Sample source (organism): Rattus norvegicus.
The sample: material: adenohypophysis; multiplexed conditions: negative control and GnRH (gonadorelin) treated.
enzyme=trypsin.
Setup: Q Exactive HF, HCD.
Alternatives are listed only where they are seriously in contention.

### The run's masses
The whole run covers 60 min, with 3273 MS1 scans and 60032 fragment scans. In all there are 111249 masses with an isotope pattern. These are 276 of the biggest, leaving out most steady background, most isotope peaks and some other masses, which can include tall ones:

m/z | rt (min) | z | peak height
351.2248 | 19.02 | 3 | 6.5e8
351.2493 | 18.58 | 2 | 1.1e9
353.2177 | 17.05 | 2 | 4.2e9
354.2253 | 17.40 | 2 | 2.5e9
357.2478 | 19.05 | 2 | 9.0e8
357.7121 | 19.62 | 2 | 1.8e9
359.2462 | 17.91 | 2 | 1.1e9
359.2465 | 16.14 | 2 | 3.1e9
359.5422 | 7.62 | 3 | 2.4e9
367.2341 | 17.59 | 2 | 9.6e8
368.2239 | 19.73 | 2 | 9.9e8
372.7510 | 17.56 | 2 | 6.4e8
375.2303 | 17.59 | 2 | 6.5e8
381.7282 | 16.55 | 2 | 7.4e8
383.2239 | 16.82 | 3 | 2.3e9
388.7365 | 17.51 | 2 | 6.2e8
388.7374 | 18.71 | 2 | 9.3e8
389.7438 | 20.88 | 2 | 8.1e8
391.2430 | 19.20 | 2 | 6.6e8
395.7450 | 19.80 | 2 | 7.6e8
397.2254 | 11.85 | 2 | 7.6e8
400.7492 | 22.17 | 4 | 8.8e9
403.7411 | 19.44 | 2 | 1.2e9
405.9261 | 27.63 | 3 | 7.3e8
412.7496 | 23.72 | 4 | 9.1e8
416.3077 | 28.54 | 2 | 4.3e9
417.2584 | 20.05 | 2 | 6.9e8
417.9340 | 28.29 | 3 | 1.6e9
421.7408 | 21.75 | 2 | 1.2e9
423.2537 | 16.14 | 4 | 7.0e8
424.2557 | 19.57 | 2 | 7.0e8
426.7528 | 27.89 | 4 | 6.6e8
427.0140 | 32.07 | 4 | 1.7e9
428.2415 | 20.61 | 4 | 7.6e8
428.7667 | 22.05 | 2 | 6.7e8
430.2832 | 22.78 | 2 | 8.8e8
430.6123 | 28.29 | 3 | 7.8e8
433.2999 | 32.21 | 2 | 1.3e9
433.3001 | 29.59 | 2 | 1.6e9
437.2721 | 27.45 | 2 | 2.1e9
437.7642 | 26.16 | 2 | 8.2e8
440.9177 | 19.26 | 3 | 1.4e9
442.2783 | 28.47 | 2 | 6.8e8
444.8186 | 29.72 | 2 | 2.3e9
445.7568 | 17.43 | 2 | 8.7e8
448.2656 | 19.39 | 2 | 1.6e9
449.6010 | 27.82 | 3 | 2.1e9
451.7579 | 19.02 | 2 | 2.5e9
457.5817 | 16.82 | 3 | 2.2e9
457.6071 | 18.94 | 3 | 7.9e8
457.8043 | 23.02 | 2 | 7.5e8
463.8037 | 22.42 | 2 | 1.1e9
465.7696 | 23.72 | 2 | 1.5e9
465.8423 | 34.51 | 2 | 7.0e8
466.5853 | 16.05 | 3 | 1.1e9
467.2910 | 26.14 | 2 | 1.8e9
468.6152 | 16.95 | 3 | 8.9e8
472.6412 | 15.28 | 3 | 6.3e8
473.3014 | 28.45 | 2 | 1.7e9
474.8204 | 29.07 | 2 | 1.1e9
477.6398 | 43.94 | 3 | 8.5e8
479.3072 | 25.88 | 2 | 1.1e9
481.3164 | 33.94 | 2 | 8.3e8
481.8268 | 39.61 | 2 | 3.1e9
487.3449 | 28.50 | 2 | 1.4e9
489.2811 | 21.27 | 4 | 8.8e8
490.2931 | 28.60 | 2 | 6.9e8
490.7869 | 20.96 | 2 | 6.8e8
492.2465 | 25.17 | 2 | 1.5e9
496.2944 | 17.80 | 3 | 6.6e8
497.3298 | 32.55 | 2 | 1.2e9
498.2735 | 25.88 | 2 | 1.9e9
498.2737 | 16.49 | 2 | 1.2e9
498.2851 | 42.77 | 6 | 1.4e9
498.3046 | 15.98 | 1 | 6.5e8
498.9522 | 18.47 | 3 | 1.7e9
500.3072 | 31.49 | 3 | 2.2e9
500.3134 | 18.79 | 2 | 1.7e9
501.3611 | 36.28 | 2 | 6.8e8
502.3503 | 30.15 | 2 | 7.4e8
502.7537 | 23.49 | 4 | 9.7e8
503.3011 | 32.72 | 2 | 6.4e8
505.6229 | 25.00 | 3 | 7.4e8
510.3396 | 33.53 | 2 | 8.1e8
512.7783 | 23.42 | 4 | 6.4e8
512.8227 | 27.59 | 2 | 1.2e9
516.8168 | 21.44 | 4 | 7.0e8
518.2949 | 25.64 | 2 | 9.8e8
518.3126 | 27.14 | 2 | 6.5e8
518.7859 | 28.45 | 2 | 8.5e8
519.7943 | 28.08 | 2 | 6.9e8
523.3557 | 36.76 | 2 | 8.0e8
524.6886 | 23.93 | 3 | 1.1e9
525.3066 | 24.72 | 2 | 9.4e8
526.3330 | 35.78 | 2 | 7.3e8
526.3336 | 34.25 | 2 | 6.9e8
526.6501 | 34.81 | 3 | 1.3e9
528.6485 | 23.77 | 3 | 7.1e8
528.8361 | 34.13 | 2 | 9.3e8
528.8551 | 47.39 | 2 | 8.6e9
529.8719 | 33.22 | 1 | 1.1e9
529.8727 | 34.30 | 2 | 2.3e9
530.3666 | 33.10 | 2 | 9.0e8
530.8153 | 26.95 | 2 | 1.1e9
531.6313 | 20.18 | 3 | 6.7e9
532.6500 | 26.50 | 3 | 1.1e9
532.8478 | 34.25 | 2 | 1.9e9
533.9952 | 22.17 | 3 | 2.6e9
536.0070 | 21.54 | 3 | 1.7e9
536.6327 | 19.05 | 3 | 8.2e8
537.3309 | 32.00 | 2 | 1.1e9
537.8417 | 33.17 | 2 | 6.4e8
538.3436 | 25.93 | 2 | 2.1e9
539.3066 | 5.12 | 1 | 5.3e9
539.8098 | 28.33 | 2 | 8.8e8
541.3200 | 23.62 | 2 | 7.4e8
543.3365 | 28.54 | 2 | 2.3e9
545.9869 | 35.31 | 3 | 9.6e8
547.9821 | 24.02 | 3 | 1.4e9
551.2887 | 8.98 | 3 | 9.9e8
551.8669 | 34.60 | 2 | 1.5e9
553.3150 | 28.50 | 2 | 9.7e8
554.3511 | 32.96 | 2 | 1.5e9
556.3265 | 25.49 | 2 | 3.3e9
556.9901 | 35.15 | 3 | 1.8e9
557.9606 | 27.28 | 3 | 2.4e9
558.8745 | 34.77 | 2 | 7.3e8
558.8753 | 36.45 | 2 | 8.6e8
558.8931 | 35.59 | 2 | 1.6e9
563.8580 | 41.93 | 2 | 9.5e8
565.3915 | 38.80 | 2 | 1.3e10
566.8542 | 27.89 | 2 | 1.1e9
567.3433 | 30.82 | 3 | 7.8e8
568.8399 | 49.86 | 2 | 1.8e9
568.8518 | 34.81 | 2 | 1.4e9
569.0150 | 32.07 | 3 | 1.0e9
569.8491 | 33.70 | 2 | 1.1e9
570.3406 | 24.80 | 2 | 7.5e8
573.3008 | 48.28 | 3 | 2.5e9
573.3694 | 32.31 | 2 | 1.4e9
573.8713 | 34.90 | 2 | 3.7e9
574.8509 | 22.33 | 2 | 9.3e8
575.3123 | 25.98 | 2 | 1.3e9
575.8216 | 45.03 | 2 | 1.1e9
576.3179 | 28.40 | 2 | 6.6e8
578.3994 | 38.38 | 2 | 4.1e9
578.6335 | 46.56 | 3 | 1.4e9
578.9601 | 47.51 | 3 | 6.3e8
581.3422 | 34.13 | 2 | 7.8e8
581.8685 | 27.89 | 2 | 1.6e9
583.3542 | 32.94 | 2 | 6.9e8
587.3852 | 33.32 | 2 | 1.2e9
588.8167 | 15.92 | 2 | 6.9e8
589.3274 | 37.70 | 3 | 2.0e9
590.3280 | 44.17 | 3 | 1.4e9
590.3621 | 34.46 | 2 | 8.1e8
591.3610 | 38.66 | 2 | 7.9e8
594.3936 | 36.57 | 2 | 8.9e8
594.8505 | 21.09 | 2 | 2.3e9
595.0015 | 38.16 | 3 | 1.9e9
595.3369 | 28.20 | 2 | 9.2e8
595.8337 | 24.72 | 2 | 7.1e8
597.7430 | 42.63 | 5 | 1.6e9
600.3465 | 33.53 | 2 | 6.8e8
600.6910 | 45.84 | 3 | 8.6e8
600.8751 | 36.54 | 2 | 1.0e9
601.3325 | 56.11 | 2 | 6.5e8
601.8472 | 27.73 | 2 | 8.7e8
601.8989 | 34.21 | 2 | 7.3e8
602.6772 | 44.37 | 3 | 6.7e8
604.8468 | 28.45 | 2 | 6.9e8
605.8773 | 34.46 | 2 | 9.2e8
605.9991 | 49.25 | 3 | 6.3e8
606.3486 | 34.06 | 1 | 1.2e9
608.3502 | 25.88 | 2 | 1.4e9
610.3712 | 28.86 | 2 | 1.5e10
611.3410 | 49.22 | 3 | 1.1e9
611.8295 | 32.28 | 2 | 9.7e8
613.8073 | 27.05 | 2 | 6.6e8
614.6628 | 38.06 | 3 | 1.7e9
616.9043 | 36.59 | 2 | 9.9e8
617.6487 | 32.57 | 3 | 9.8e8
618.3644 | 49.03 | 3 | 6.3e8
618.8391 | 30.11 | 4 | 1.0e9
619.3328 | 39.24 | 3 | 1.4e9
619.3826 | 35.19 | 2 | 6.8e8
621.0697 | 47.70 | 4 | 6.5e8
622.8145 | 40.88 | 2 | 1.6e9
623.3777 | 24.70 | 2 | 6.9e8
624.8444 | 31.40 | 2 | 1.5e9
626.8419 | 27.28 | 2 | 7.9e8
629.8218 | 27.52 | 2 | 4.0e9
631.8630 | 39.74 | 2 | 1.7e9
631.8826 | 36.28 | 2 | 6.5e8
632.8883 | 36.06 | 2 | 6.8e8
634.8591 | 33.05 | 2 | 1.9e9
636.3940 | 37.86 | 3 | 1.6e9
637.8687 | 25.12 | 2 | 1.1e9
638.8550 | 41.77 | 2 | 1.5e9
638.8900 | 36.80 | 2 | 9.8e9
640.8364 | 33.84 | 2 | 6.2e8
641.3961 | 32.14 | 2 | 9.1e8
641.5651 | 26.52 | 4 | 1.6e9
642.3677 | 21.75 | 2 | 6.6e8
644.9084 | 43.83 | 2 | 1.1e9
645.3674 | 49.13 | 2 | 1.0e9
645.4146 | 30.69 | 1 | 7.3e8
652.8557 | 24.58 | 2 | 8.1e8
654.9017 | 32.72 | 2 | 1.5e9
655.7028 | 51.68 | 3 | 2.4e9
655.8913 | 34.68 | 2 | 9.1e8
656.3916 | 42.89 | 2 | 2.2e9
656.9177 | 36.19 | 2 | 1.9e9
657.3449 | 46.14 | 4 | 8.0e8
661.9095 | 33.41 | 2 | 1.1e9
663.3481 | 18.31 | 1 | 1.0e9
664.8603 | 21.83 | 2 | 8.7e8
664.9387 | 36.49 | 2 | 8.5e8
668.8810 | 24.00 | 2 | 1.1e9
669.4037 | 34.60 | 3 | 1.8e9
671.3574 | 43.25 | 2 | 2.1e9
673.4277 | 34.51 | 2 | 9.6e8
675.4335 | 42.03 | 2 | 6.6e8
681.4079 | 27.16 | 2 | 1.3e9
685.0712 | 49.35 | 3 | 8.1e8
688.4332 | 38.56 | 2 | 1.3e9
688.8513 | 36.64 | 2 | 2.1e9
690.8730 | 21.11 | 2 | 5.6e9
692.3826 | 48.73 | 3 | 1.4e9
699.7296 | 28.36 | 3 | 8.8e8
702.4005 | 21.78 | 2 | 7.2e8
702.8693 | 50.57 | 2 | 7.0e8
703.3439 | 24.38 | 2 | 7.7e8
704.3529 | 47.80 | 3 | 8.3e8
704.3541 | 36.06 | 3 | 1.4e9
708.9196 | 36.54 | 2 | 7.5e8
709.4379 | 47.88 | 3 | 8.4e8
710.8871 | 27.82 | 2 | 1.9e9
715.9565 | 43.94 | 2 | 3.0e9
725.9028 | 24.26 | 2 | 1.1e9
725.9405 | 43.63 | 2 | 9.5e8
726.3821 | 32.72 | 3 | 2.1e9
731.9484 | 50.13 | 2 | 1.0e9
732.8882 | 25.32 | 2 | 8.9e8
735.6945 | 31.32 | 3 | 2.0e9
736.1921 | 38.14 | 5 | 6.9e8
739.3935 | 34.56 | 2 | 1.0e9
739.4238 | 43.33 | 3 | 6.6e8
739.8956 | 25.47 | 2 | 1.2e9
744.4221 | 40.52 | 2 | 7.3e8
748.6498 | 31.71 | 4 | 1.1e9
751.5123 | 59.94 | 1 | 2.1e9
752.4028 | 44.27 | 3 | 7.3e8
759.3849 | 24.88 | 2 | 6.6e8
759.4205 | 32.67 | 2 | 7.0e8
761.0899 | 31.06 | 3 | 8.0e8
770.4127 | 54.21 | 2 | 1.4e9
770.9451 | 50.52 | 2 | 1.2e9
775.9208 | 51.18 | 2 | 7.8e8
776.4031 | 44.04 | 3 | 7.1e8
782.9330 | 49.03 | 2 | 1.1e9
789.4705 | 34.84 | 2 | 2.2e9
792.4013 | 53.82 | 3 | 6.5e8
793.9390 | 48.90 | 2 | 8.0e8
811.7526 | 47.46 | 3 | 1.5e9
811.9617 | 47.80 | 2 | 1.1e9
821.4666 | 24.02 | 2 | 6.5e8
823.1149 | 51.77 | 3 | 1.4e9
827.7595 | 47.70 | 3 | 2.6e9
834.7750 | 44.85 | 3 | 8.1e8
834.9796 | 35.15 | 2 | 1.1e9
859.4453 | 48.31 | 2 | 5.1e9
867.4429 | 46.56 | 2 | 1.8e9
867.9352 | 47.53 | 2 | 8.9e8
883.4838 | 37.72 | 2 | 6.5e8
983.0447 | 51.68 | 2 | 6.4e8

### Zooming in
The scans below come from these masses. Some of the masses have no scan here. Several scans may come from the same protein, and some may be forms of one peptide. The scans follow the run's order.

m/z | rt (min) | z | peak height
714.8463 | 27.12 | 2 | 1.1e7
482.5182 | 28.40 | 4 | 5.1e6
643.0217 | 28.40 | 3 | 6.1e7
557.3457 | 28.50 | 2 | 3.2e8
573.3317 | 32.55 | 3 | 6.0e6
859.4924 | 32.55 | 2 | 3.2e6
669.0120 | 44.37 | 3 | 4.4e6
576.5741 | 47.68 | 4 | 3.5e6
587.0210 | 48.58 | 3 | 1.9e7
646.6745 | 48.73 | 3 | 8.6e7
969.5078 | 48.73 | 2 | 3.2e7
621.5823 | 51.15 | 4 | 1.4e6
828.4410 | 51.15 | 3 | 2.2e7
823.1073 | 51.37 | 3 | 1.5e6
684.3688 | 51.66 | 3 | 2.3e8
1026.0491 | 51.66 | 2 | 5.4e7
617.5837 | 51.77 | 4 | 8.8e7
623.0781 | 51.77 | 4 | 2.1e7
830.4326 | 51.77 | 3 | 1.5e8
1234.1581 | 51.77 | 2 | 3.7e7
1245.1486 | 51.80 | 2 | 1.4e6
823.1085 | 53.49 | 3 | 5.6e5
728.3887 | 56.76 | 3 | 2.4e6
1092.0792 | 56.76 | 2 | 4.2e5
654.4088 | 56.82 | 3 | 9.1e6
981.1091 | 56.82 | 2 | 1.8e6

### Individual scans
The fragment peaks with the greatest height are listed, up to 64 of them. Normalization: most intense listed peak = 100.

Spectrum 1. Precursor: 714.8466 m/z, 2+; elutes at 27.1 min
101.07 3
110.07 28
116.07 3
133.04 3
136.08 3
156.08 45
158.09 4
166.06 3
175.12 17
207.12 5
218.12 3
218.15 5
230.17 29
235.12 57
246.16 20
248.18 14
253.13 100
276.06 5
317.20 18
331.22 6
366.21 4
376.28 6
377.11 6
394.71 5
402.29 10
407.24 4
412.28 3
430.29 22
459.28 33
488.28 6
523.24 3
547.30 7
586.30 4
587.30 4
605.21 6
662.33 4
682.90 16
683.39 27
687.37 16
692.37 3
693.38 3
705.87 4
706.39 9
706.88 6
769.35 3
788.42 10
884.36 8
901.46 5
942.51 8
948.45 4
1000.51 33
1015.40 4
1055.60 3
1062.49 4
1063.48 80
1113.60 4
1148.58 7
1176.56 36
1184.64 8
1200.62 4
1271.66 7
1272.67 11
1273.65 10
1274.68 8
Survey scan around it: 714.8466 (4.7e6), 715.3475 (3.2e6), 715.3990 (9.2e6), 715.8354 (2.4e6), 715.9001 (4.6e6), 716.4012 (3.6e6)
Putative peptide: [+229.1629]-TQPMTC[+57.0215]DLPH, 0.99
From: Lutropin subunit beta (Lhb, P01230)
Annotation: imm Q 101.07, imm H 110.07, imm C(cam) 133.04, y1 156.08, cleaved tag 230.17, y2-H2O 235.12, y2 253.13, int(C[+57.0215]D) 276.06, b1 331.22, y3 366.21, int(TC[+57.0215]D) 377.11, b2 459.28, int(PMTC[+57.0215]D) 605.21, b4 687.37, b5 788.42, b6 948.45, b7 1063.48, b8 1176.56

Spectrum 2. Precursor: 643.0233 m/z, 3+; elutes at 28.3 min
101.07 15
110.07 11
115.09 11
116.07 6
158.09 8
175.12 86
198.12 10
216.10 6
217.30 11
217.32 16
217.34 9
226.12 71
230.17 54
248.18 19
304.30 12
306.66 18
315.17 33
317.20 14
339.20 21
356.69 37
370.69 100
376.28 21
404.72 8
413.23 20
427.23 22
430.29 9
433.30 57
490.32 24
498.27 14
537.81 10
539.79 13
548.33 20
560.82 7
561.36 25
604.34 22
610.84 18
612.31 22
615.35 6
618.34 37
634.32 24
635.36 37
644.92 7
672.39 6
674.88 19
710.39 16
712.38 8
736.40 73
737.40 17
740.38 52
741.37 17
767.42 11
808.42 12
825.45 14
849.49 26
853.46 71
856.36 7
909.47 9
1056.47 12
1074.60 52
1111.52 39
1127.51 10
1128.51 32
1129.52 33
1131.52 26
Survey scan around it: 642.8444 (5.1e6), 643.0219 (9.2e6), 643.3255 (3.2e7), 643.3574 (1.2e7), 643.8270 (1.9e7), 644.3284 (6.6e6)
Putative peptide: [+229.1629]-MHNQIPQITSDGK[+229.1629], 0.99
From: ATP-dependent RNA helicase DDX1 (Ddx1, Q641Y8)
Annotation: imm Q 101.07, imm H 110.07, int(PQ-CO) 198.12, int(PQ) 226.12, cleaved tag 230.17, b3++ 306.66, int(QIP) 339.20, b4++ 370.69, y1 376.28, b5++ 427.23, y2 433.30, b2 498.27, y8++ 537.81, b7++ 539.79, y3 548.33, b3 612.31, y4 635.36, a4 712.38, y5 736.40, b4 740.38, y6 849.49, b5 853.46, y8 1074.60

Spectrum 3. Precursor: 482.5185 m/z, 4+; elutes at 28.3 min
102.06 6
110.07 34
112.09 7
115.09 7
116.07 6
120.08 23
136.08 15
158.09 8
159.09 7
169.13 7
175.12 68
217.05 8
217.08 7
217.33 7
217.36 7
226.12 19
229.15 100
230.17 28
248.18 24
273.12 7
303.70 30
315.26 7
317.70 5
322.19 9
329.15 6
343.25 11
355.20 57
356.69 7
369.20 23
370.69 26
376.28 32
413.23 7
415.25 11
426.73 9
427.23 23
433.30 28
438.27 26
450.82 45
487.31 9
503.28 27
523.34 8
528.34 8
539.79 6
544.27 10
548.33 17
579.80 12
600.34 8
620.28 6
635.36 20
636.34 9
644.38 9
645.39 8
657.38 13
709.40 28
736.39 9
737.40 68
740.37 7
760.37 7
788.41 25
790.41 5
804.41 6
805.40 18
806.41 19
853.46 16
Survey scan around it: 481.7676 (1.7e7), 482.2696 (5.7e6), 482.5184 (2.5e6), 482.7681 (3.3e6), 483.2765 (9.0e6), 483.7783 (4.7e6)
The same neutral mass as scan 2, at another charge and at about the same time. Shared peaks include that scan's b4++, b5, b5++, b7++, y1, y2, y3 and y4.
Putative peptide: [+229.1629]-MHNQIPQITSDGK[+229.1629], 0.99
From: ATP-dependent RNA helicase DDX1 (Ddx1, Q641Y8)
Annotation: imm H 110.07, cleaved tag 230.17, b4++ 370.69, y1 376.28, b5++ 427.23, y2 433.30, b7++ 539.79, y3 548.33, y4 635.36, b4 740.37, b5 853.46

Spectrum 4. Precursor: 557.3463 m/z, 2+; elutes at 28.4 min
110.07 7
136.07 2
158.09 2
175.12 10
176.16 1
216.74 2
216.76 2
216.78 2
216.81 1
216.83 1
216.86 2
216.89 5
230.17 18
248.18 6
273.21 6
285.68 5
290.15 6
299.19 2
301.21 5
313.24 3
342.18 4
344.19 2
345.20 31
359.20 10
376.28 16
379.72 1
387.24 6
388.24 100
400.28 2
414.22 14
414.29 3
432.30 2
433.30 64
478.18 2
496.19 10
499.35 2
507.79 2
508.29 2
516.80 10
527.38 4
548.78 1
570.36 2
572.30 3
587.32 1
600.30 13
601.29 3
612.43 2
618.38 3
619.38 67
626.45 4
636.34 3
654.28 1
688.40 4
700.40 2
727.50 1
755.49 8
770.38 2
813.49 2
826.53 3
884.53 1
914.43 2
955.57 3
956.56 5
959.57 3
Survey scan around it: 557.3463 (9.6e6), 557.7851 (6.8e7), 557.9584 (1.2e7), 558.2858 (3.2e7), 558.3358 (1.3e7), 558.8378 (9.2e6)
Putative peptide: [+229.1629]-ALIVEPSR, 0.90
From: ATP-dependent RNA helicase DDX1 (Ddx1, Q641Y8)
Annotation: y1-NH3 158.09, y1 175.12, cleaved tag 230.17, a1 273.21, b1 301.21, y3-NH3 342.18, y3 359.20, b2 414.29, b3 527.38, y5 587.32, b4 626.45, y6 700.40, b5 755.49, y7 813.49

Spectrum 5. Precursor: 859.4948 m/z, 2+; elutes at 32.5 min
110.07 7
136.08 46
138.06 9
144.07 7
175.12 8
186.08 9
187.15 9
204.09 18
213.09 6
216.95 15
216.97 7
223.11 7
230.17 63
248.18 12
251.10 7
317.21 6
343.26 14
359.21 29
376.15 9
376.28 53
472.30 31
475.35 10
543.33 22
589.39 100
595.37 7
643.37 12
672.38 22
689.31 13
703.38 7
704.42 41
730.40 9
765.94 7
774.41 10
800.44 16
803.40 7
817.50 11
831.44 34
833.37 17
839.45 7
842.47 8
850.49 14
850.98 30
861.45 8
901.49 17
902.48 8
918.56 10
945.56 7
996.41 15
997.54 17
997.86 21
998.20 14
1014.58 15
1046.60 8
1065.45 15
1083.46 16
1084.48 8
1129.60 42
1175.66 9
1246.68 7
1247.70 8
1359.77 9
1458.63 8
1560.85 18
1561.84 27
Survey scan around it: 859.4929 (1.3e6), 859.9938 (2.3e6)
Putative peptide: [+229.1629]-ELAEQTLN[+0.9840]NVK[+229.1629], 0.99
From: ATP-dependent RNA helicase DDX1 (Ddx1, Q641Y8)
Annotation: cleaved tag 230.17, b1 359.21, y1 376.28, b2 472.30, y2 475.35, b3 543.33, y3 589.39, b4 672.38, y4 704.42, b5 800.44, y5 817.50, p-H2O++ 850.49, p-NH3++ 850.98, b6 901.49, b7-NH3 997.54, b7 1014.58, y7 1046.60, b8 1129.60, y8 1175.66, y9 1246.68, y10 1359.77

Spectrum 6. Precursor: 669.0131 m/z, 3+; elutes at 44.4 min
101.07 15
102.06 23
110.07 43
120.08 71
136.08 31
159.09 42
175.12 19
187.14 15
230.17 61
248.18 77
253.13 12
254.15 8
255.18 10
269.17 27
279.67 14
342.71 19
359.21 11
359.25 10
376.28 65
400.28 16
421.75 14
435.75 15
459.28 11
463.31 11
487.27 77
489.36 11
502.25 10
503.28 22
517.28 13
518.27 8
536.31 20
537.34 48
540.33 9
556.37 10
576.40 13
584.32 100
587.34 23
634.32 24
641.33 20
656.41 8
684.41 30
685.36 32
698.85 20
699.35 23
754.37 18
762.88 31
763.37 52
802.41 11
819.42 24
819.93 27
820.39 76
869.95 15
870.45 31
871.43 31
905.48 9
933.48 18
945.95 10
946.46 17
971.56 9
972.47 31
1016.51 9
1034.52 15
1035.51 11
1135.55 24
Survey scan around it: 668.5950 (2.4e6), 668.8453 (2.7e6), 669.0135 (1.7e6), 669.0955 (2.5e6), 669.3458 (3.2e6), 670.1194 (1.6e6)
Putative peptide: [+229.1629]-GLHFWYTGEPNDALR, 0.99
From: Tetratricopeptide repeat domain 21B (Ttc21b, A0A8I6GBB8)
Annotation: imm E 102.06, imm H 110.07, imm F 120.08, imm Y 136.08, imm W 159.09, y1 175.12, cleaved tag 230.17, b3++ 269.17, b4++ 342.71, y3 359.25, b2 400.28, b5++ 435.75, b6++ 517.28, b3 537.34, a4 656.41, b4 684.41, y6 685.36, y8 871.43, y9 972.47, y10 1135.55

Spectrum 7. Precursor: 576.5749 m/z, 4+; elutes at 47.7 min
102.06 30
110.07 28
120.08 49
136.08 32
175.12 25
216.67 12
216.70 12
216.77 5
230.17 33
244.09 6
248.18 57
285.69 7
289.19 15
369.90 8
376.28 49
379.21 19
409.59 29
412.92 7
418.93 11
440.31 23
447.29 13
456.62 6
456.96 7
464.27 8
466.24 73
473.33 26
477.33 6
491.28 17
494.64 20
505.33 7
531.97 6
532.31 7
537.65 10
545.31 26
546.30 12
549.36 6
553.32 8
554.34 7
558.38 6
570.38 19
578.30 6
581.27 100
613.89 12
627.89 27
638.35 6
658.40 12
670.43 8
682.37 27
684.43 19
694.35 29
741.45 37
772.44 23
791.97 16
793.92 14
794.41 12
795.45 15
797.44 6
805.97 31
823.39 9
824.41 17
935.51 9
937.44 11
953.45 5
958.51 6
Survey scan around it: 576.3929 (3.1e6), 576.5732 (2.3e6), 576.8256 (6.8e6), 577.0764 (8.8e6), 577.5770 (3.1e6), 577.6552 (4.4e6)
Putative peptide: [+229.1629]-FNFGEEEFK[+229.1629]FPPK[+229.1629], 0.99
From: ATP-dependent RNA helicase DDX1 (Ddx1, Q641Y8)
Annotation: imm E 102.06, imm F 120.08, cleaved tag 230.17, y3++ 285.69, y1 376.28, y2 473.33, b2 491.28, y3 570.38, b3 638.35, b9++ 793.92, b5 824.41, b6 953.45

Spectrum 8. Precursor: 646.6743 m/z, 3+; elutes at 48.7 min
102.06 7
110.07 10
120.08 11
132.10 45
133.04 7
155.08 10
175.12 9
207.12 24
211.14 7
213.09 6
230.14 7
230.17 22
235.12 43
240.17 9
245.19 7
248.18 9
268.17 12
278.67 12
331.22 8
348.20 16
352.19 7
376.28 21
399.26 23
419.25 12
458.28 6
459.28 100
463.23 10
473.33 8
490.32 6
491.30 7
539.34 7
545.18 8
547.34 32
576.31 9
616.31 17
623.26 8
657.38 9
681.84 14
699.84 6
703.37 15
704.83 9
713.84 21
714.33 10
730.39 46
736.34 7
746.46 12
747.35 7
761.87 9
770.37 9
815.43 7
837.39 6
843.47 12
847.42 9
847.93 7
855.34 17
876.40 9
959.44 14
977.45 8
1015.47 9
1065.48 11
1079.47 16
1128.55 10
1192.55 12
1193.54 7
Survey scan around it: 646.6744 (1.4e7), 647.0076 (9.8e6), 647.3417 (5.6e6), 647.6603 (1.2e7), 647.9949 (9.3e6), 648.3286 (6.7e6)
Putative peptide: [+229.1629]-TQPM[+15.9949]TC[+57.0215]DLPHLPGLL, 0.95
From: Lutropin subunit beta (Lhb, P01230)
Annotation: imm H 110.07, y1 132.10, imm C(cam) 133.04, cleaved tag 230.17, y2 245.19, int(LPG) 268.17, b1 331.22, int(LPH) 348.20, y4 399.26, b2 459.28, int(DLPH) 463.23, b4 703.37, b10-H2O++ 704.83, b10++ 713.84, y7 746.46, b11-NH3++ 761.87, b11++ 770.37, b13++ 847.42, b7-CH4SO 1015.47, b7 1079.47, b8 1192.55

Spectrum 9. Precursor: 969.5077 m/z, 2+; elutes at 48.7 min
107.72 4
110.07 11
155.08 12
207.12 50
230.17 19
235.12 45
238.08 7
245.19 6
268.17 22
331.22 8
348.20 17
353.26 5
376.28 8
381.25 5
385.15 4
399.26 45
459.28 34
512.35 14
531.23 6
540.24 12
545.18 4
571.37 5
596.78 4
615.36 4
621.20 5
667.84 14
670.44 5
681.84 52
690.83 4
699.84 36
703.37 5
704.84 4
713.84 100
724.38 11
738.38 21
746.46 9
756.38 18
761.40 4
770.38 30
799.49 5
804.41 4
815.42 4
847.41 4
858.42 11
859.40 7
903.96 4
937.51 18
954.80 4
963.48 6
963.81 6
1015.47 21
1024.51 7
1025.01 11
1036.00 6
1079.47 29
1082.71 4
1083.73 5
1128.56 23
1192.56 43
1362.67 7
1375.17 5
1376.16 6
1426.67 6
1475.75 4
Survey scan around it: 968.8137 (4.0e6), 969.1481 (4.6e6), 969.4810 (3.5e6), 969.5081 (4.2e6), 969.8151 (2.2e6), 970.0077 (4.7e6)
Same neutral mass as scan 8, at another charge and at about the same time. Shared peaks include that scan's b7, b8, b10++, b11++, b13++, y2, y4 and y7.
Putative peptide: [+229.1629]-TQPM[+15.9949]TC[+57.0215]DLPHLPGLL, 0.95
From: Lutropin subunit beta (Lhb, P01230)
Annotation: imm H 110.07, cleaved tag 230.17, y2 245.19, int(LPG) 268.17, b1 331.22, int(LPH) 348.20, y4-H2O 381.25, y4 399.26, b2 459.28, y5 512.35, int(PHLPGL) 615.36, int(PM[+15.9949]TC[+57.0215]D) 621.20, b4 703.37, b10-H2O++ 704.84, b10++ 713.84, y7 746.46, b11++ 770.38, b5 804.41, b13++ 847.41, b14++ 903.96, p-CH4SO++ 937.51, b7-CH4SO 1015.47, b7 1079.47, b8-CH4SO 1128.56, b8 1192.56, b10-CH4SO 1362.67, b10 1426.67, b11-CH4SO 1475.75

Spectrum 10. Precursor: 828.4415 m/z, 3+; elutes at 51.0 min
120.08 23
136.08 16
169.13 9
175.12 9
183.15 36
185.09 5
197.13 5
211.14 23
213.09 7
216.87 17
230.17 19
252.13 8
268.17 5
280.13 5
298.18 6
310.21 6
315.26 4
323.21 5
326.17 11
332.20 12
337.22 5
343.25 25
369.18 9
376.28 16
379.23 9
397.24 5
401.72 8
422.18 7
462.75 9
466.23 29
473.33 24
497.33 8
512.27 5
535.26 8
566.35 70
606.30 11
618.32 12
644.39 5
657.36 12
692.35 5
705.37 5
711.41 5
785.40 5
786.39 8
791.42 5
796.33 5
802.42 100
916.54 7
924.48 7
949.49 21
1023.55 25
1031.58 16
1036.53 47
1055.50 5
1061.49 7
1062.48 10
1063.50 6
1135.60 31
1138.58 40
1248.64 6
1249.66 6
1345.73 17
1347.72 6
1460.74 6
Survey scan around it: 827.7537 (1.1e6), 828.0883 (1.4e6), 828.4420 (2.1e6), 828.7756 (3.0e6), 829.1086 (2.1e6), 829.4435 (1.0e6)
Putative peptide: [+229.1629]-LPGC[+57.0215]PP[+15.9949]GVDPIVSFPVALSC[+57.0215]R, 0.70
From: Lutropin subunit beta (Lhb, P01230), if the peptide is right
Annotation: imm F 120.08, int(PV-CO) 169.13, y1 175.12, int(PI-CO) 183.15, int(DP-CO) 185.09, int(PV) 197.13, int(PI) 211.14, int(DP) 213.09, cleaved tag 230.17, int(PVA) 268.17, int(PIV) 310.21, a1 315.26, int(DPI) 326.17, b1 343.25, int(GVDP) 369.18, int(PIVS) 397.24, y7++ 401.72, y3 422.18, b3 497.33, y4 535.26, y5 606.30, b4 657.36, y6 705.37, y7-NH3 785.40, y7 802.42, b7 924.48, y8 949.49, b8 1023.55, y9 1036.53, y10 1135.60, b9 1138.58, y12 1345.73

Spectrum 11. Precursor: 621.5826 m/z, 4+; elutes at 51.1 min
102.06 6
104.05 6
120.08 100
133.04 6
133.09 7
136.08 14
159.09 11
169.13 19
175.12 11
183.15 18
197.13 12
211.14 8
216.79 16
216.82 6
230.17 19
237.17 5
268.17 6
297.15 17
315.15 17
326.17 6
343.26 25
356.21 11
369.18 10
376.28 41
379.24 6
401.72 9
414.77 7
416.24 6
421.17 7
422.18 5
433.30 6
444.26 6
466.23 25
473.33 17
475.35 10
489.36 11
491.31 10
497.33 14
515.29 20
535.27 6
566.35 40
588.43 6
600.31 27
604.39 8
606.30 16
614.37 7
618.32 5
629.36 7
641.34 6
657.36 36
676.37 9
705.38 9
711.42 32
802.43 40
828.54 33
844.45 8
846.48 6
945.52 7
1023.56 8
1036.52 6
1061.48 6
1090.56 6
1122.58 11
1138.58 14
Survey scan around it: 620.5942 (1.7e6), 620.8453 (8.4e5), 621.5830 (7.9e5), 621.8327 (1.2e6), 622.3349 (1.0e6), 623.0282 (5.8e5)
Putative peptide: [+229.1629]-LPGC[+57.0215]PP[+15.9949]GVDPIVSFPVALSC[+57.0215]R, 0.70
From: Lutropin subunit beta (Lhb, P01230), if the peptide is right
Annotation: imm F 120.08, imm C(cam) 133.04, y1 175.12, cleaved tag 230.17, int(PVA) 268.17, int(DPI) 326.17, b1 343.26, int(GVDP) 369.18, y7++ 401.72, y3 422.18, b3 497.33, y4 535.27, y5 606.30, a4 629.36, b4 657.36, y6 705.38, y7 802.43, b8 1023.56, y9 1036.52, b9 1138.58

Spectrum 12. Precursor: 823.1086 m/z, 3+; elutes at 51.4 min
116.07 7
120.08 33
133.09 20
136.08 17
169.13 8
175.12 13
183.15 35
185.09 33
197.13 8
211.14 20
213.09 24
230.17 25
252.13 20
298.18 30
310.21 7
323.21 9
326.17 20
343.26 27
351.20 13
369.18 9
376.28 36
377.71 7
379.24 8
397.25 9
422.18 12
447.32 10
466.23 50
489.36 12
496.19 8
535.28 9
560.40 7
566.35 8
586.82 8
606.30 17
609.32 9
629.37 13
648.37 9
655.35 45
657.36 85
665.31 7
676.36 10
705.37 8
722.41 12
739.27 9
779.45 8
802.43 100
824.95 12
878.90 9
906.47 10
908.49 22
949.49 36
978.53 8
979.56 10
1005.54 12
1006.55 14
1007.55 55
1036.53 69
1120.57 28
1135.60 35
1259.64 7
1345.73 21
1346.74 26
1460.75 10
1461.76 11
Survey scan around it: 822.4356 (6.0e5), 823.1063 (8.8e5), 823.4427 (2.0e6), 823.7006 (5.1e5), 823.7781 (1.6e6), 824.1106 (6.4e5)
Putative peptide: [+229.1629]-LPGC[+57.0215]PPGVDPIVSFPVALSC[+57.0215]R, 0.99
From: Lutropin subunit beta (Lhb, P01230)
Annotation: imm F 120.08, int(PV-CO) 169.13, y1 175.12, int(PI-CO) 183.15, int(DP-CO) 185.09, int(PV) 197.13, int(PI) 211.14, int(DP) 213.09, cleaved tag 230.17, int(PPG) 252.13, int(PIV) 310.21, int(DPI) 326.17, b1 343.26, int(PPGV) 351.20, int(PGVD) 369.18, int(PIVS) 397.25, y3 422.18, int(PPGVD) 466.23, y5 606.30, a4 629.37, b4 657.36, y6 705.37, y7 802.43, b7 908.49, y8 949.49, a8 979.56, b8 1007.55, y9 1036.53, y10 1135.60, y12 1345.73, y12 isotope 1346.74, y13 1460.75, y13 isotope 1461.76

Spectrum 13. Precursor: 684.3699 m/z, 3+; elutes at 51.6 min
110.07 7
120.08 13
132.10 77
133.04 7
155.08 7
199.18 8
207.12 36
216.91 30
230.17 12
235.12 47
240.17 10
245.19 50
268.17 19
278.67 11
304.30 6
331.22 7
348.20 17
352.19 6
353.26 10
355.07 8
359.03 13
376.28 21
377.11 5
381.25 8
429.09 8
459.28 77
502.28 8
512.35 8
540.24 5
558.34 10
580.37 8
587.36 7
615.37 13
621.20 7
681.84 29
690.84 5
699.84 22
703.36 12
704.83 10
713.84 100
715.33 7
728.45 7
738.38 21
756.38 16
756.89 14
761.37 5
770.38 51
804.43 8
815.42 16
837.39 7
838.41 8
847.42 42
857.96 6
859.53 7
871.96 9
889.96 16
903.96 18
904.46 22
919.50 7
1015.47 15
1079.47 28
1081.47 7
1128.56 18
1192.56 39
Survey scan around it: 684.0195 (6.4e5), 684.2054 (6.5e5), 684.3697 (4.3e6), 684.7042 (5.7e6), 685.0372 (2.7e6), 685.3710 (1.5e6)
Compared with scan 8, this peptide measures about 113.09 Da heavier. Recurring here: that scan's b4, b7, b8, b10++, b11++, b13++, y1 and y2. Shifted by that mass: scan 8's y4 to 512.35 (y5 here).
Putative peptide: [+229.1629]-TQPM[+15.9949]TC[+57.0215]DLPHLPGLLL, 0.98
From: Lutropin subunit beta (Lhb, P01230)
Annotation: imm H 110.07, y1 132.10, imm C(cam) 133.04, int(PG) 155.08, int(PH-CO) 207.12, cleaved tag 230.17, int(PH) 235.12, y2 245.19, int(LPG) 268.17, b1 331.22, int(LPH) 348.20, int(TC[+57.0215]D) 377.11, int(LPGL) 381.25, b2 459.28, int(PHLPG) 502.28, y5 512.35, int(PM[+15.9949]TC[+57.0215]D) 621.20, b4 703.36, b10-H2O++ 704.83, b10++ 713.84, b11-H2O++ 761.37, b11++ 770.38, b13-H2O++ 838.41, b13++ 847.42, b14++ 903.96, b14++ isotope 904.46, b7-CH4SO 1015.47, b7 1079.47, b8-CH4SO 1128.56, b8 1192.56

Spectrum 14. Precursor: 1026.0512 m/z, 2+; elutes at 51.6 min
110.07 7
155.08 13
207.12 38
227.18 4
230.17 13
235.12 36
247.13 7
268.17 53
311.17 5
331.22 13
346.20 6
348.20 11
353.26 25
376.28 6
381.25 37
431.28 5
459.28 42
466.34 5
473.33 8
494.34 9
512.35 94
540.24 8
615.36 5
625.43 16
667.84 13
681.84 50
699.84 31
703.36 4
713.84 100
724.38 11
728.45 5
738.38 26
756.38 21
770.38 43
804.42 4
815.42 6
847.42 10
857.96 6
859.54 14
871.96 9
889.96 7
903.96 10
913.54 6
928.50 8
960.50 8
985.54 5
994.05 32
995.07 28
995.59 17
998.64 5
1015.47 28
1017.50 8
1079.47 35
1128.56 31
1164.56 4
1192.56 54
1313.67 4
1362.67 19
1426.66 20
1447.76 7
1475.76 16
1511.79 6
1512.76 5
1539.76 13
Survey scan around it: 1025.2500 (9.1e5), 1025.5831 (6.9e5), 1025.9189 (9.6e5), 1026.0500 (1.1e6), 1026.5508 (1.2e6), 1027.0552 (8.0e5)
The same neutral mass as scan 13, in a different charge state and at about the same time. Recurring here: scan 13's b4, b7, b8, b10++, b11++, b13++, b14++ and y5.
Putative peptide: [+229.1629]-TQPM[+15.9949]TC[+57.0215]DLPHLPGLLL, 0.95
From: Lutropin subunit beta (Lhb, P01230)
Annotation: imm H 110.07, int(PG) 155.08, int(PH-CO) 207.12, y2-H2O 227.18, cleaved tag 230.17, int(PH) 235.12, int(LPG) 268.17, b1 331.22, int(LPH) 348.20, int(LPGL) 381.25, a2 431.28, b2 459.28, y5 512.35, int(PHLPGL) 615.36, y6 625.43, b4 703.36, b10++ 713.84, b11++ 770.38, b5 804.42, b13++ 847.42, y8 859.54, b14++ 903.96, b15++ 960.50, p-CH4SO++ 994.05, b7-CH4SO 1015.47, b7 1079.47, b8-CH4SO 1128.56, a8 1164.56, b8 1192.56, b10-CH4SO 1362.67, b10 1426.66, b11-CH4SO 1475.76, b11 1539.76

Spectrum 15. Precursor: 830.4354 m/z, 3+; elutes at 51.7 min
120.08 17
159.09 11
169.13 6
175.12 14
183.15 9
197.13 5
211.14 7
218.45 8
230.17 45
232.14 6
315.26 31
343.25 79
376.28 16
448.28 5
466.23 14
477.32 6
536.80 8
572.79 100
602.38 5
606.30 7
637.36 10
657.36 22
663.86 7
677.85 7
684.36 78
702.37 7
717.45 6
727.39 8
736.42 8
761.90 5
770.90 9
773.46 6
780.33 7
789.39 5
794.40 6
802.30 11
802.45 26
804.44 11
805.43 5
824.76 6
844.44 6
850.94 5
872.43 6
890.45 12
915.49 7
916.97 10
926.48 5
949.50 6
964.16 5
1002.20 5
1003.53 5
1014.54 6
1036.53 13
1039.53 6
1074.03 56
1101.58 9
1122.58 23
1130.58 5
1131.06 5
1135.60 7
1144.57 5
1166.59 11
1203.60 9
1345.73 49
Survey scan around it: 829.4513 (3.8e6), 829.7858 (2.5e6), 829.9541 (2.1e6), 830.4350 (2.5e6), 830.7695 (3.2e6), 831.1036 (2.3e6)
Putative peptide: [+229.1629]-LPGC[+57.0215]PPGVDPIVSFPVALSC[+57.0215]R, carrying a sodium ion in place of a proton (+21.982 Da) at an undetermined site, 0.40
From: Lutropin subunit beta (Lhb, P01230), if the peptide is right
Annotation: imm F 120.08, y1 175.12, cleaved tag 230.17, a1 315.26, b1 343.25, y5 606.30, b4 657.36, p-NH3+++ 824.76, y17++ 916.97, y8 949.50, y9 1036.53, y20++ 1074.03, y10 1135.60, b9 1144.57, y12 1345.73

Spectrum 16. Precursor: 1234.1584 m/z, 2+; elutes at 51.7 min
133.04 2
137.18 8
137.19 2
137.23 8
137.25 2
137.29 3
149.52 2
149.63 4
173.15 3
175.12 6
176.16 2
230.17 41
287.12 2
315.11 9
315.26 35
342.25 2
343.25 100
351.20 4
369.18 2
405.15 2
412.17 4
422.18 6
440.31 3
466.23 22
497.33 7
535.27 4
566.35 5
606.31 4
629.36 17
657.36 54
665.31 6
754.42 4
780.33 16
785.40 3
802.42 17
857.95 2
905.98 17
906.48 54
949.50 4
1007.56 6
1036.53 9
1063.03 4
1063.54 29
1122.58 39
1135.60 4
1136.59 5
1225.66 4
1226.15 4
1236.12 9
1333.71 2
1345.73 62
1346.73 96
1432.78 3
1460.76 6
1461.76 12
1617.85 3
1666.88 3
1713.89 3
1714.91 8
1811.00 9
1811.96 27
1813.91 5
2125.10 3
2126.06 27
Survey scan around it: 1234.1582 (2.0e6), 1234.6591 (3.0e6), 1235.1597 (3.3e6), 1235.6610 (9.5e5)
Same neutral mass as scan 12, in a different charge state and at about the same time. Shared peaks include scan 12's y3, y5, y7, y8, y9, y10, y12 and y13.
Putative peptide: [+229.1629]-LPGC[+57.0215]PPGVDPIVSFPVALSC[+57.0215]R, 0.99
From: Lutropin subunit beta (Lhb, P01230)
Annotation: imm C(cam) 133.04, y1 175.12, cleaved tag 230.17, int(PGC[+57.0215]) 315.11, a1 315.26, b1 343.25, int(PPGV) 351.20, int(PGVD) 369.18, y3-NH3 405.15, int(PGC[+57.0215]P) 412.17, y3 422.18, b2 440.31, int(PPGVD) 466.23, b3 497.33, y4 535.27, y5 606.31, a4 629.36, b4 657.36, b5 754.42, y7-NH3 785.40, y7 802.42, y17++ 905.98, y8 949.50, b8 1007.56, y9 1036.53, y20++ 1063.03, b9 1122.58, y10 1135.60, y10 isotope 1136.59, y12 1345.73, y12 isotope 1346.73, y13 1460.76, y16 1713.89

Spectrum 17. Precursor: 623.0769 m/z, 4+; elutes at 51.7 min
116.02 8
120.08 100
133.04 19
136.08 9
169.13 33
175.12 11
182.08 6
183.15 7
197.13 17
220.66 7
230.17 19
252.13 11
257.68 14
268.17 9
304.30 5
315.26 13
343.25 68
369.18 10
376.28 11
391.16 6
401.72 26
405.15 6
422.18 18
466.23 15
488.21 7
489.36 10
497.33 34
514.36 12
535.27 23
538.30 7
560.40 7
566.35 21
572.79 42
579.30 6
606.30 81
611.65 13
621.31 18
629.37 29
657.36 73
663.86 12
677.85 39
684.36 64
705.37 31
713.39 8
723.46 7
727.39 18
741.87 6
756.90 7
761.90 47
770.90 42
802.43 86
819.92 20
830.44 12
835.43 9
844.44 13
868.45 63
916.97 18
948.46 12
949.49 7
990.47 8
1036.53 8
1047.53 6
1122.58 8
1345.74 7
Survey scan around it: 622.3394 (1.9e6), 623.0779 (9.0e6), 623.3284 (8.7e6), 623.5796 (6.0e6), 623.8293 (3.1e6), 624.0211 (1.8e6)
Putative peptide: no peptide assigned

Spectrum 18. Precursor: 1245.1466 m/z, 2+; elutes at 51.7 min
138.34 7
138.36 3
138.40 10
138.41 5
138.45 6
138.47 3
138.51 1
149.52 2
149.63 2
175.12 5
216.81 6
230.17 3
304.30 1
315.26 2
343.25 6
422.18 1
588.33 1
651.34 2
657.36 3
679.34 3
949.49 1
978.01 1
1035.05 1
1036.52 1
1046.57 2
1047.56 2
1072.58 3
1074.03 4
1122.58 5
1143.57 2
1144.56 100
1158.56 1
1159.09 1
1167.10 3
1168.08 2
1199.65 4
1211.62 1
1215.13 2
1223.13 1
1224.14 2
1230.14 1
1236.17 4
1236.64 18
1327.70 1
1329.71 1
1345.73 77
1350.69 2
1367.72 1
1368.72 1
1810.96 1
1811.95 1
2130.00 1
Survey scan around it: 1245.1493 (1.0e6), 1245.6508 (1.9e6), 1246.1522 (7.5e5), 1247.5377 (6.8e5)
Putative peptide: [+229.1629]-LPGC[+57.0215]PPGVDPIVSFPVALSC[+57.0215]R plus a sodium ion in place of a proton (+21.982 Da), site not determined, 0.40
From: Lutropin subunit beta (Lhb, P01230), if the peptide is right
Annotation: y1 175.12, cleaved tag 230.17, a1 315.26, b1 343.25, y3 422.18, b4 657.36, y8 949.49, y20++ 1074.03, b9 1144.56, p-NH3++ 1236.64, y12 1345.73, y20-NH3 2130.00

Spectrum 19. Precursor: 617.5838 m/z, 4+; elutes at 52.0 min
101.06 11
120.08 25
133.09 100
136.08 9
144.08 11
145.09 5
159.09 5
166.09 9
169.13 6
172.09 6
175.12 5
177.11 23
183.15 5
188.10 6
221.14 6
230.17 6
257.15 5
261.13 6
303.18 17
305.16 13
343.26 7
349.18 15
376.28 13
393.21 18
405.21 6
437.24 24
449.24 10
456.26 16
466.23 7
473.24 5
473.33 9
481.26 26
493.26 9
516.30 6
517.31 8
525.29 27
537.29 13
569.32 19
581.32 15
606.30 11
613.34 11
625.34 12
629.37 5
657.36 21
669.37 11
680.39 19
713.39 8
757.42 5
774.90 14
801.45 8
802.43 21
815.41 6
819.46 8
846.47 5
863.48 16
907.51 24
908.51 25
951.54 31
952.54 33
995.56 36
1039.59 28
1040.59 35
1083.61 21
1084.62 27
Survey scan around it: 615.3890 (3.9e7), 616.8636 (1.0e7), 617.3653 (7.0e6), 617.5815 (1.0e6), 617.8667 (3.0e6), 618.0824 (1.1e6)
Same neutral mass as scan 12, in a different charge state. Shared peaks include that scan's b1, b4, y1, y5 and y7.
Putative peptide: [+229.1629]-LPGC[+57.0215]PPGVDPIVSFPVALSC[+57.0215]R, 0.90
From: Lutropin subunit beta (Lhb, P01230)
Annotation: imm F 120.08, y1 175.12, cleaved tag 230.17, b1 343.26, y7-NH3++ 393.21, y5 606.30, a4 629.37, b4 657.36, y7 802.43

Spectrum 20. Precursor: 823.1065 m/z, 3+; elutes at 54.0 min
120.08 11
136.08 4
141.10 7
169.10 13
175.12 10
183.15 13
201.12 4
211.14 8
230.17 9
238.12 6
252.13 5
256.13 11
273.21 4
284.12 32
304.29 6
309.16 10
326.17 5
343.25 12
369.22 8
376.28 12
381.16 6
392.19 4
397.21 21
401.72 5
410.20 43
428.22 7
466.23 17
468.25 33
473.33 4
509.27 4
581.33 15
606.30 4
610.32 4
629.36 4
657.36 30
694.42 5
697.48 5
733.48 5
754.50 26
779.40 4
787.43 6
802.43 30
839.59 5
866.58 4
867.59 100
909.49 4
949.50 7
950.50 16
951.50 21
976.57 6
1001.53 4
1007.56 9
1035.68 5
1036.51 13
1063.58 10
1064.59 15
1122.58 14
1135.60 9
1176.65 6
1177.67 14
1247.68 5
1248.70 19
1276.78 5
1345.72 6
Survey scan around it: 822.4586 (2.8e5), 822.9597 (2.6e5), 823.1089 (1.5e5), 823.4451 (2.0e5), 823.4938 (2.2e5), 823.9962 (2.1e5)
Same neutral mass as scan 16, at another charge, but 2 min later. The peaks in common include that scan's b9, y1, y5, y7, y8, y9, y10 and y12.
Putative peptide: [+229.1629]-LPGC[+57.0215]PPGVDPIVSFPVALSC[+57.0215]R, 0.99
From: Lutropin subunit beta (Lhb, P01230)
Annotation: imm F 120.08, y1 175.12, cleaved tag 230.17, int(PPG) 252.13, int(DPI) 326.17, b1 343.25, y7++ 401.72, int(PPGVD) 466.23, y5 606.30, a4 629.36, b4 657.36, y7 802.43, y8 949.50, b8 1007.56, y9 1036.51, b9 1122.58, y10 1135.60, y11 1248.70, y12 1345.72

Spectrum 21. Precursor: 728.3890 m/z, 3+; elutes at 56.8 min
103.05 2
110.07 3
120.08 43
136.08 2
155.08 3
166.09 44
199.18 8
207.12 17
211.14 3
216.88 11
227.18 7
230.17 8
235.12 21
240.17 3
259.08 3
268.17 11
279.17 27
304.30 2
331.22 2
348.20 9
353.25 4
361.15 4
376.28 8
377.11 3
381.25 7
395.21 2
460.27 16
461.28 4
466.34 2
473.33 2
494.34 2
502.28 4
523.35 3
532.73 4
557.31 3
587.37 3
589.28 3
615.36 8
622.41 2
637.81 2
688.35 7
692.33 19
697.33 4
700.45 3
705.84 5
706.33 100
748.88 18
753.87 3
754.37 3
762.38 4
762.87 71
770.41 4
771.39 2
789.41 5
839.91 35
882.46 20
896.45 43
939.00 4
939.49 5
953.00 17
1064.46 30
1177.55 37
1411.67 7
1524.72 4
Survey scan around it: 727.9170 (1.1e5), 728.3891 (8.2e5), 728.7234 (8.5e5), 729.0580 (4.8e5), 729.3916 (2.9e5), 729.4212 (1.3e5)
Putative peptide: [+229.1629]-TQ[+0.9840]PMTC[+57.0215]DLPHLPGLLLF, 0.99
From: Lutropin subunit beta (Lhb, P01230)
Annotation: imm H 110.07, imm F 120.08, int(PG) 155.08, y1 166.09, int(LL-CO) 199.18, int(PH-CO) 207.12, int(LP) 211.14, int(LL) 227.18, cleaved tag 230.17, int(PH) 235.12, int(LPG) 268.17, y2 279.17, b1 331.22, int(LPH) 348.20, int(TC[+57.0215]D) 377.11, int(LPGL) 381.25, b2 460.27, int(PGLLL) 494.34, int(PHLPG) 502.28, b3 557.31, int(PHLPGL) 615.36, b4 688.35, b10-H2O++ 697.33, b10++ 706.33, b11-H2O++ 753.87, b11-NH3++ 754.37, b11++ 762.87, b5-H2O 771.39, b5 789.41, b13++ 839.91, b14++ 896.45, b15++ 953.00, b7 1064.46, b8 1177.55, b10 1411.67

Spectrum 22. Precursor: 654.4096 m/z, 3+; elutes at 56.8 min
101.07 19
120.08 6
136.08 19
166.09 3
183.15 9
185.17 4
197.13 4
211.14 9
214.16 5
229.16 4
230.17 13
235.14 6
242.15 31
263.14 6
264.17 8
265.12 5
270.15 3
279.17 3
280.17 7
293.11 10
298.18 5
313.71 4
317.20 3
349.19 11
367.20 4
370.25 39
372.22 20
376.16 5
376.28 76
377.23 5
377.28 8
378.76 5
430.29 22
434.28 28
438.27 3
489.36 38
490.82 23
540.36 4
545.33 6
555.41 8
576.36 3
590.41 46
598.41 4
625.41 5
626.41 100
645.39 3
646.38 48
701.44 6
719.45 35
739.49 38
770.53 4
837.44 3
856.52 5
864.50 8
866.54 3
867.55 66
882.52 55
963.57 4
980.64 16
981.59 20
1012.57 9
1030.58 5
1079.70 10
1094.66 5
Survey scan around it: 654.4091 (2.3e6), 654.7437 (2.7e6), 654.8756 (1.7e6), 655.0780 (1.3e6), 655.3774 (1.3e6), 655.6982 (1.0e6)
Putative peptide: [+229.1629]-SIPVIQIVYETLK[+229.1629], 0.99
From: ATP-dependent RNA helicase DDX1 (Ddx1, Q641Y8)
Annotation: imm Q 101.07, imm Y 136.08, int(IP-CO) 183.15, int(PV) 197.13, int(IP) 211.14, int(IQ-CO) 214.16, cleaved tag 230.17, int(VY-CO) 235.14, int(IQ) 242.15, int(VY) 263.14, int(YE-CO) 265.12, int(YE) 293.11, b1 317.20, y1 376.28, b2 430.29, int(PVIQ) 438.27, y2 489.36, y3 590.41, a4 598.41, b4 626.41, y4-H2O 701.44, y4 719.45, b5 739.49, y5-H2O 864.50, b6 867.55, y5 882.52, y6-H2O 963.57, b7 980.64, b8 1079.70, y7 1094.66

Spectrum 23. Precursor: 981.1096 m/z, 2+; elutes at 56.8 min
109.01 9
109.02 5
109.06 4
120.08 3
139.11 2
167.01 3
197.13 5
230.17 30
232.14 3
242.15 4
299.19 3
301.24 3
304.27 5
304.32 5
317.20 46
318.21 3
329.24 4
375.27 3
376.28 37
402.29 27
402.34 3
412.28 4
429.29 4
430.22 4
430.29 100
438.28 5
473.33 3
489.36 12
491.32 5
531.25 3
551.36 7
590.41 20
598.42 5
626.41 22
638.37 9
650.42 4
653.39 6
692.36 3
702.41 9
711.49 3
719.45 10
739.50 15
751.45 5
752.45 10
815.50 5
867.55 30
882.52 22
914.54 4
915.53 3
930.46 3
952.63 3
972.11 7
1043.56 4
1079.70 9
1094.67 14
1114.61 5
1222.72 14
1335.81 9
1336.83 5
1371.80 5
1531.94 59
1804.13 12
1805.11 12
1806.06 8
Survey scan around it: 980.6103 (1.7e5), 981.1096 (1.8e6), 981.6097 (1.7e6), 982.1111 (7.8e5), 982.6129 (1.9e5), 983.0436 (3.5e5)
The same neutral mass as scan 22, in a different charge state and at about the same time. Recurring here: scan 22's b6, b8, y1, y2, y3, y4, y5 and y7.
Putative peptide: [+229.1629]-SIPVIQIVYETLK[+229.1629], 0.99
From: ATP-dependent RNA helicase DDX1 (Ddx1, Q641Y8)
Annotation: int(PV) 197.13, cleaved tag 230.17, int(IQ) 242.15, b1 317.20, y1 376.28, a2 402.29, b2-H2O 412.28, b2 430.29, int(PVIQ) 438.28, y2 489.36, int(PVIQI) 551.36, y3 590.41, a4 598.42, b4 626.41, int(PVIQIV) 650.42, y4 719.45, b5 739.50, b6 867.55, y5 882.52, p-H2O++ 972.11, b8 1079.70, y7 1094.67, y8 1222.72, y9 1335.81, b10 1371.80, y11 1531.94

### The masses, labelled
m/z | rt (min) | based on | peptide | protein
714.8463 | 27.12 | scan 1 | [+229.1629]-TQPMTC[+57.0215]DLPH | Lhb
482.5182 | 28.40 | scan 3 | [+229.1629]-MHNQIPQITSDGK[+229.1629] | Ddx1
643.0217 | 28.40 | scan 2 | [+229.1629]-MHNQIPQITSDGK[+229.1629] | Ddx1
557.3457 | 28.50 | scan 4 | [+229.1629]-ALIVEPSR | Ddx1
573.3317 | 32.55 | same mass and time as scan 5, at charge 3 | [+229.1629]-ELAEQTLN[+0.9840]NVK[+229.1629] | Ddx1
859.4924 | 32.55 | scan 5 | [+229.1629]-ELAEQTLN[+0.9840]NVK[+229.1629] | Ddx1
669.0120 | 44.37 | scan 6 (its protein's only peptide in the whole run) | [+229.1629]-GLHFWYTGEPNDALR | Ttc21b (rests on one peptide)
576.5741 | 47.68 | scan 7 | [+229.1629]-FNFGEEEFK[+229.1629]FPPK[+229.1629] | Ddx1
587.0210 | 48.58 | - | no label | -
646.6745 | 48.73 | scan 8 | [+229.1629]-TQPM[+15.9949]TC[+57.0215]DLPHLPGLL | Lhb
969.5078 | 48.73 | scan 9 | [+229.1629]-TQPM[+15.9949]TC[+57.0215]DLPHLPGLL | Lhb
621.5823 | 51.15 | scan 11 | [+229.1629]-LPGC[+57.0215]PP[+15.9949]GVDPIVSFPVALSC[+57.0215]R (uncertain) | Lhb, if the peptide is right
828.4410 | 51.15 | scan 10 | [+229.1629]-LPGC[+57.0215]PP[+15.9949]GVDPIVSFPVALSC[+57.0215]R (uncertain) | Lhb, if the peptide is right
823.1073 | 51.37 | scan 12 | [+229.1629]-LPGC[+57.0215]PPGVDPIVSFPVALSC[+57.0215]R | Lhb
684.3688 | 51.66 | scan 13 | [+229.1629]-TQPM[+15.9949]TC[+57.0215]DLPHLPGLLL | Lhb
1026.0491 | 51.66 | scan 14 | [+229.1629]-TQPM[+15.9949]TC[+57.0215]DLPHLPGLLL | Lhb
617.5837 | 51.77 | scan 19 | [+229.1629]-LPGC[+57.0215]PPGVDPIVSFPVALSC[+57.0215]R | Lhb
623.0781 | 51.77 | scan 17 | no label | -
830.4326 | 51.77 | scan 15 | [+229.1629]-LPGC[+57.0215]PPGVDPIVSFPVALSC[+57.0215]R, carrying a sodium ion in place of a proton (+21.982 Da) at an undetermined site (only a guess) | Lhb, if the peptide is right
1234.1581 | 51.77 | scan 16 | [+229.1629]-LPGC[+57.0215]PPGVDPIVSFPVALSC[+57.0215]R | Lhb
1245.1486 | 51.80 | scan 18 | [+229.1629]-LPGC[+57.0215]PPGVDPIVSFPVALSC[+57.0215]R with a sodium ion in place of a proton (+21.982 Da); the site is not settled (only a guess) | Lhb, if the peptide is right
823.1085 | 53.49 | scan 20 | [+229.1629]-LPGC[+57.0215]PPGVDPIVSFPVALSC[+57.0215]R | Lhb
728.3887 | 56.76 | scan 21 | [+229.1629]-TQ[+0.9840]PMTC[+57.0215]DLPHLPGLLLF | Lhb
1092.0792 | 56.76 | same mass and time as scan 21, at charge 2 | [+229.1629]-TQ[+0.9840]PMTC[+57.0215]DLPHLPGLLLF | Lhb
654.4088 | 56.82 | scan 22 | [+229.1629]-SIPVIQIVYETLK[+229.1629] | Ddx1
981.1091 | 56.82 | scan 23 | [+229.1629]-SIPVIQIVYETLK[+229.1629] | Ddx1

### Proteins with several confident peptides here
- Scans 1, 8, 9, 12, 13, 14, 16, 19, 20 and 21: 5 peptides of Lutropin subunit beta (Lhb, P01230). These scans cover residues 89-109 and 125-141 of its 141 residues. Scans 10, 11, 15 and 18 may belong here too.
- Scans 2, 3, 4, 5, 7, 22 and 23: 5 peptides of ATP-dependent RNA helicase DDX1 (Ddx1, Q641Y8). These scans cover residues 57-69, 240-252, 289-307 and 387-399 of its 740 residues.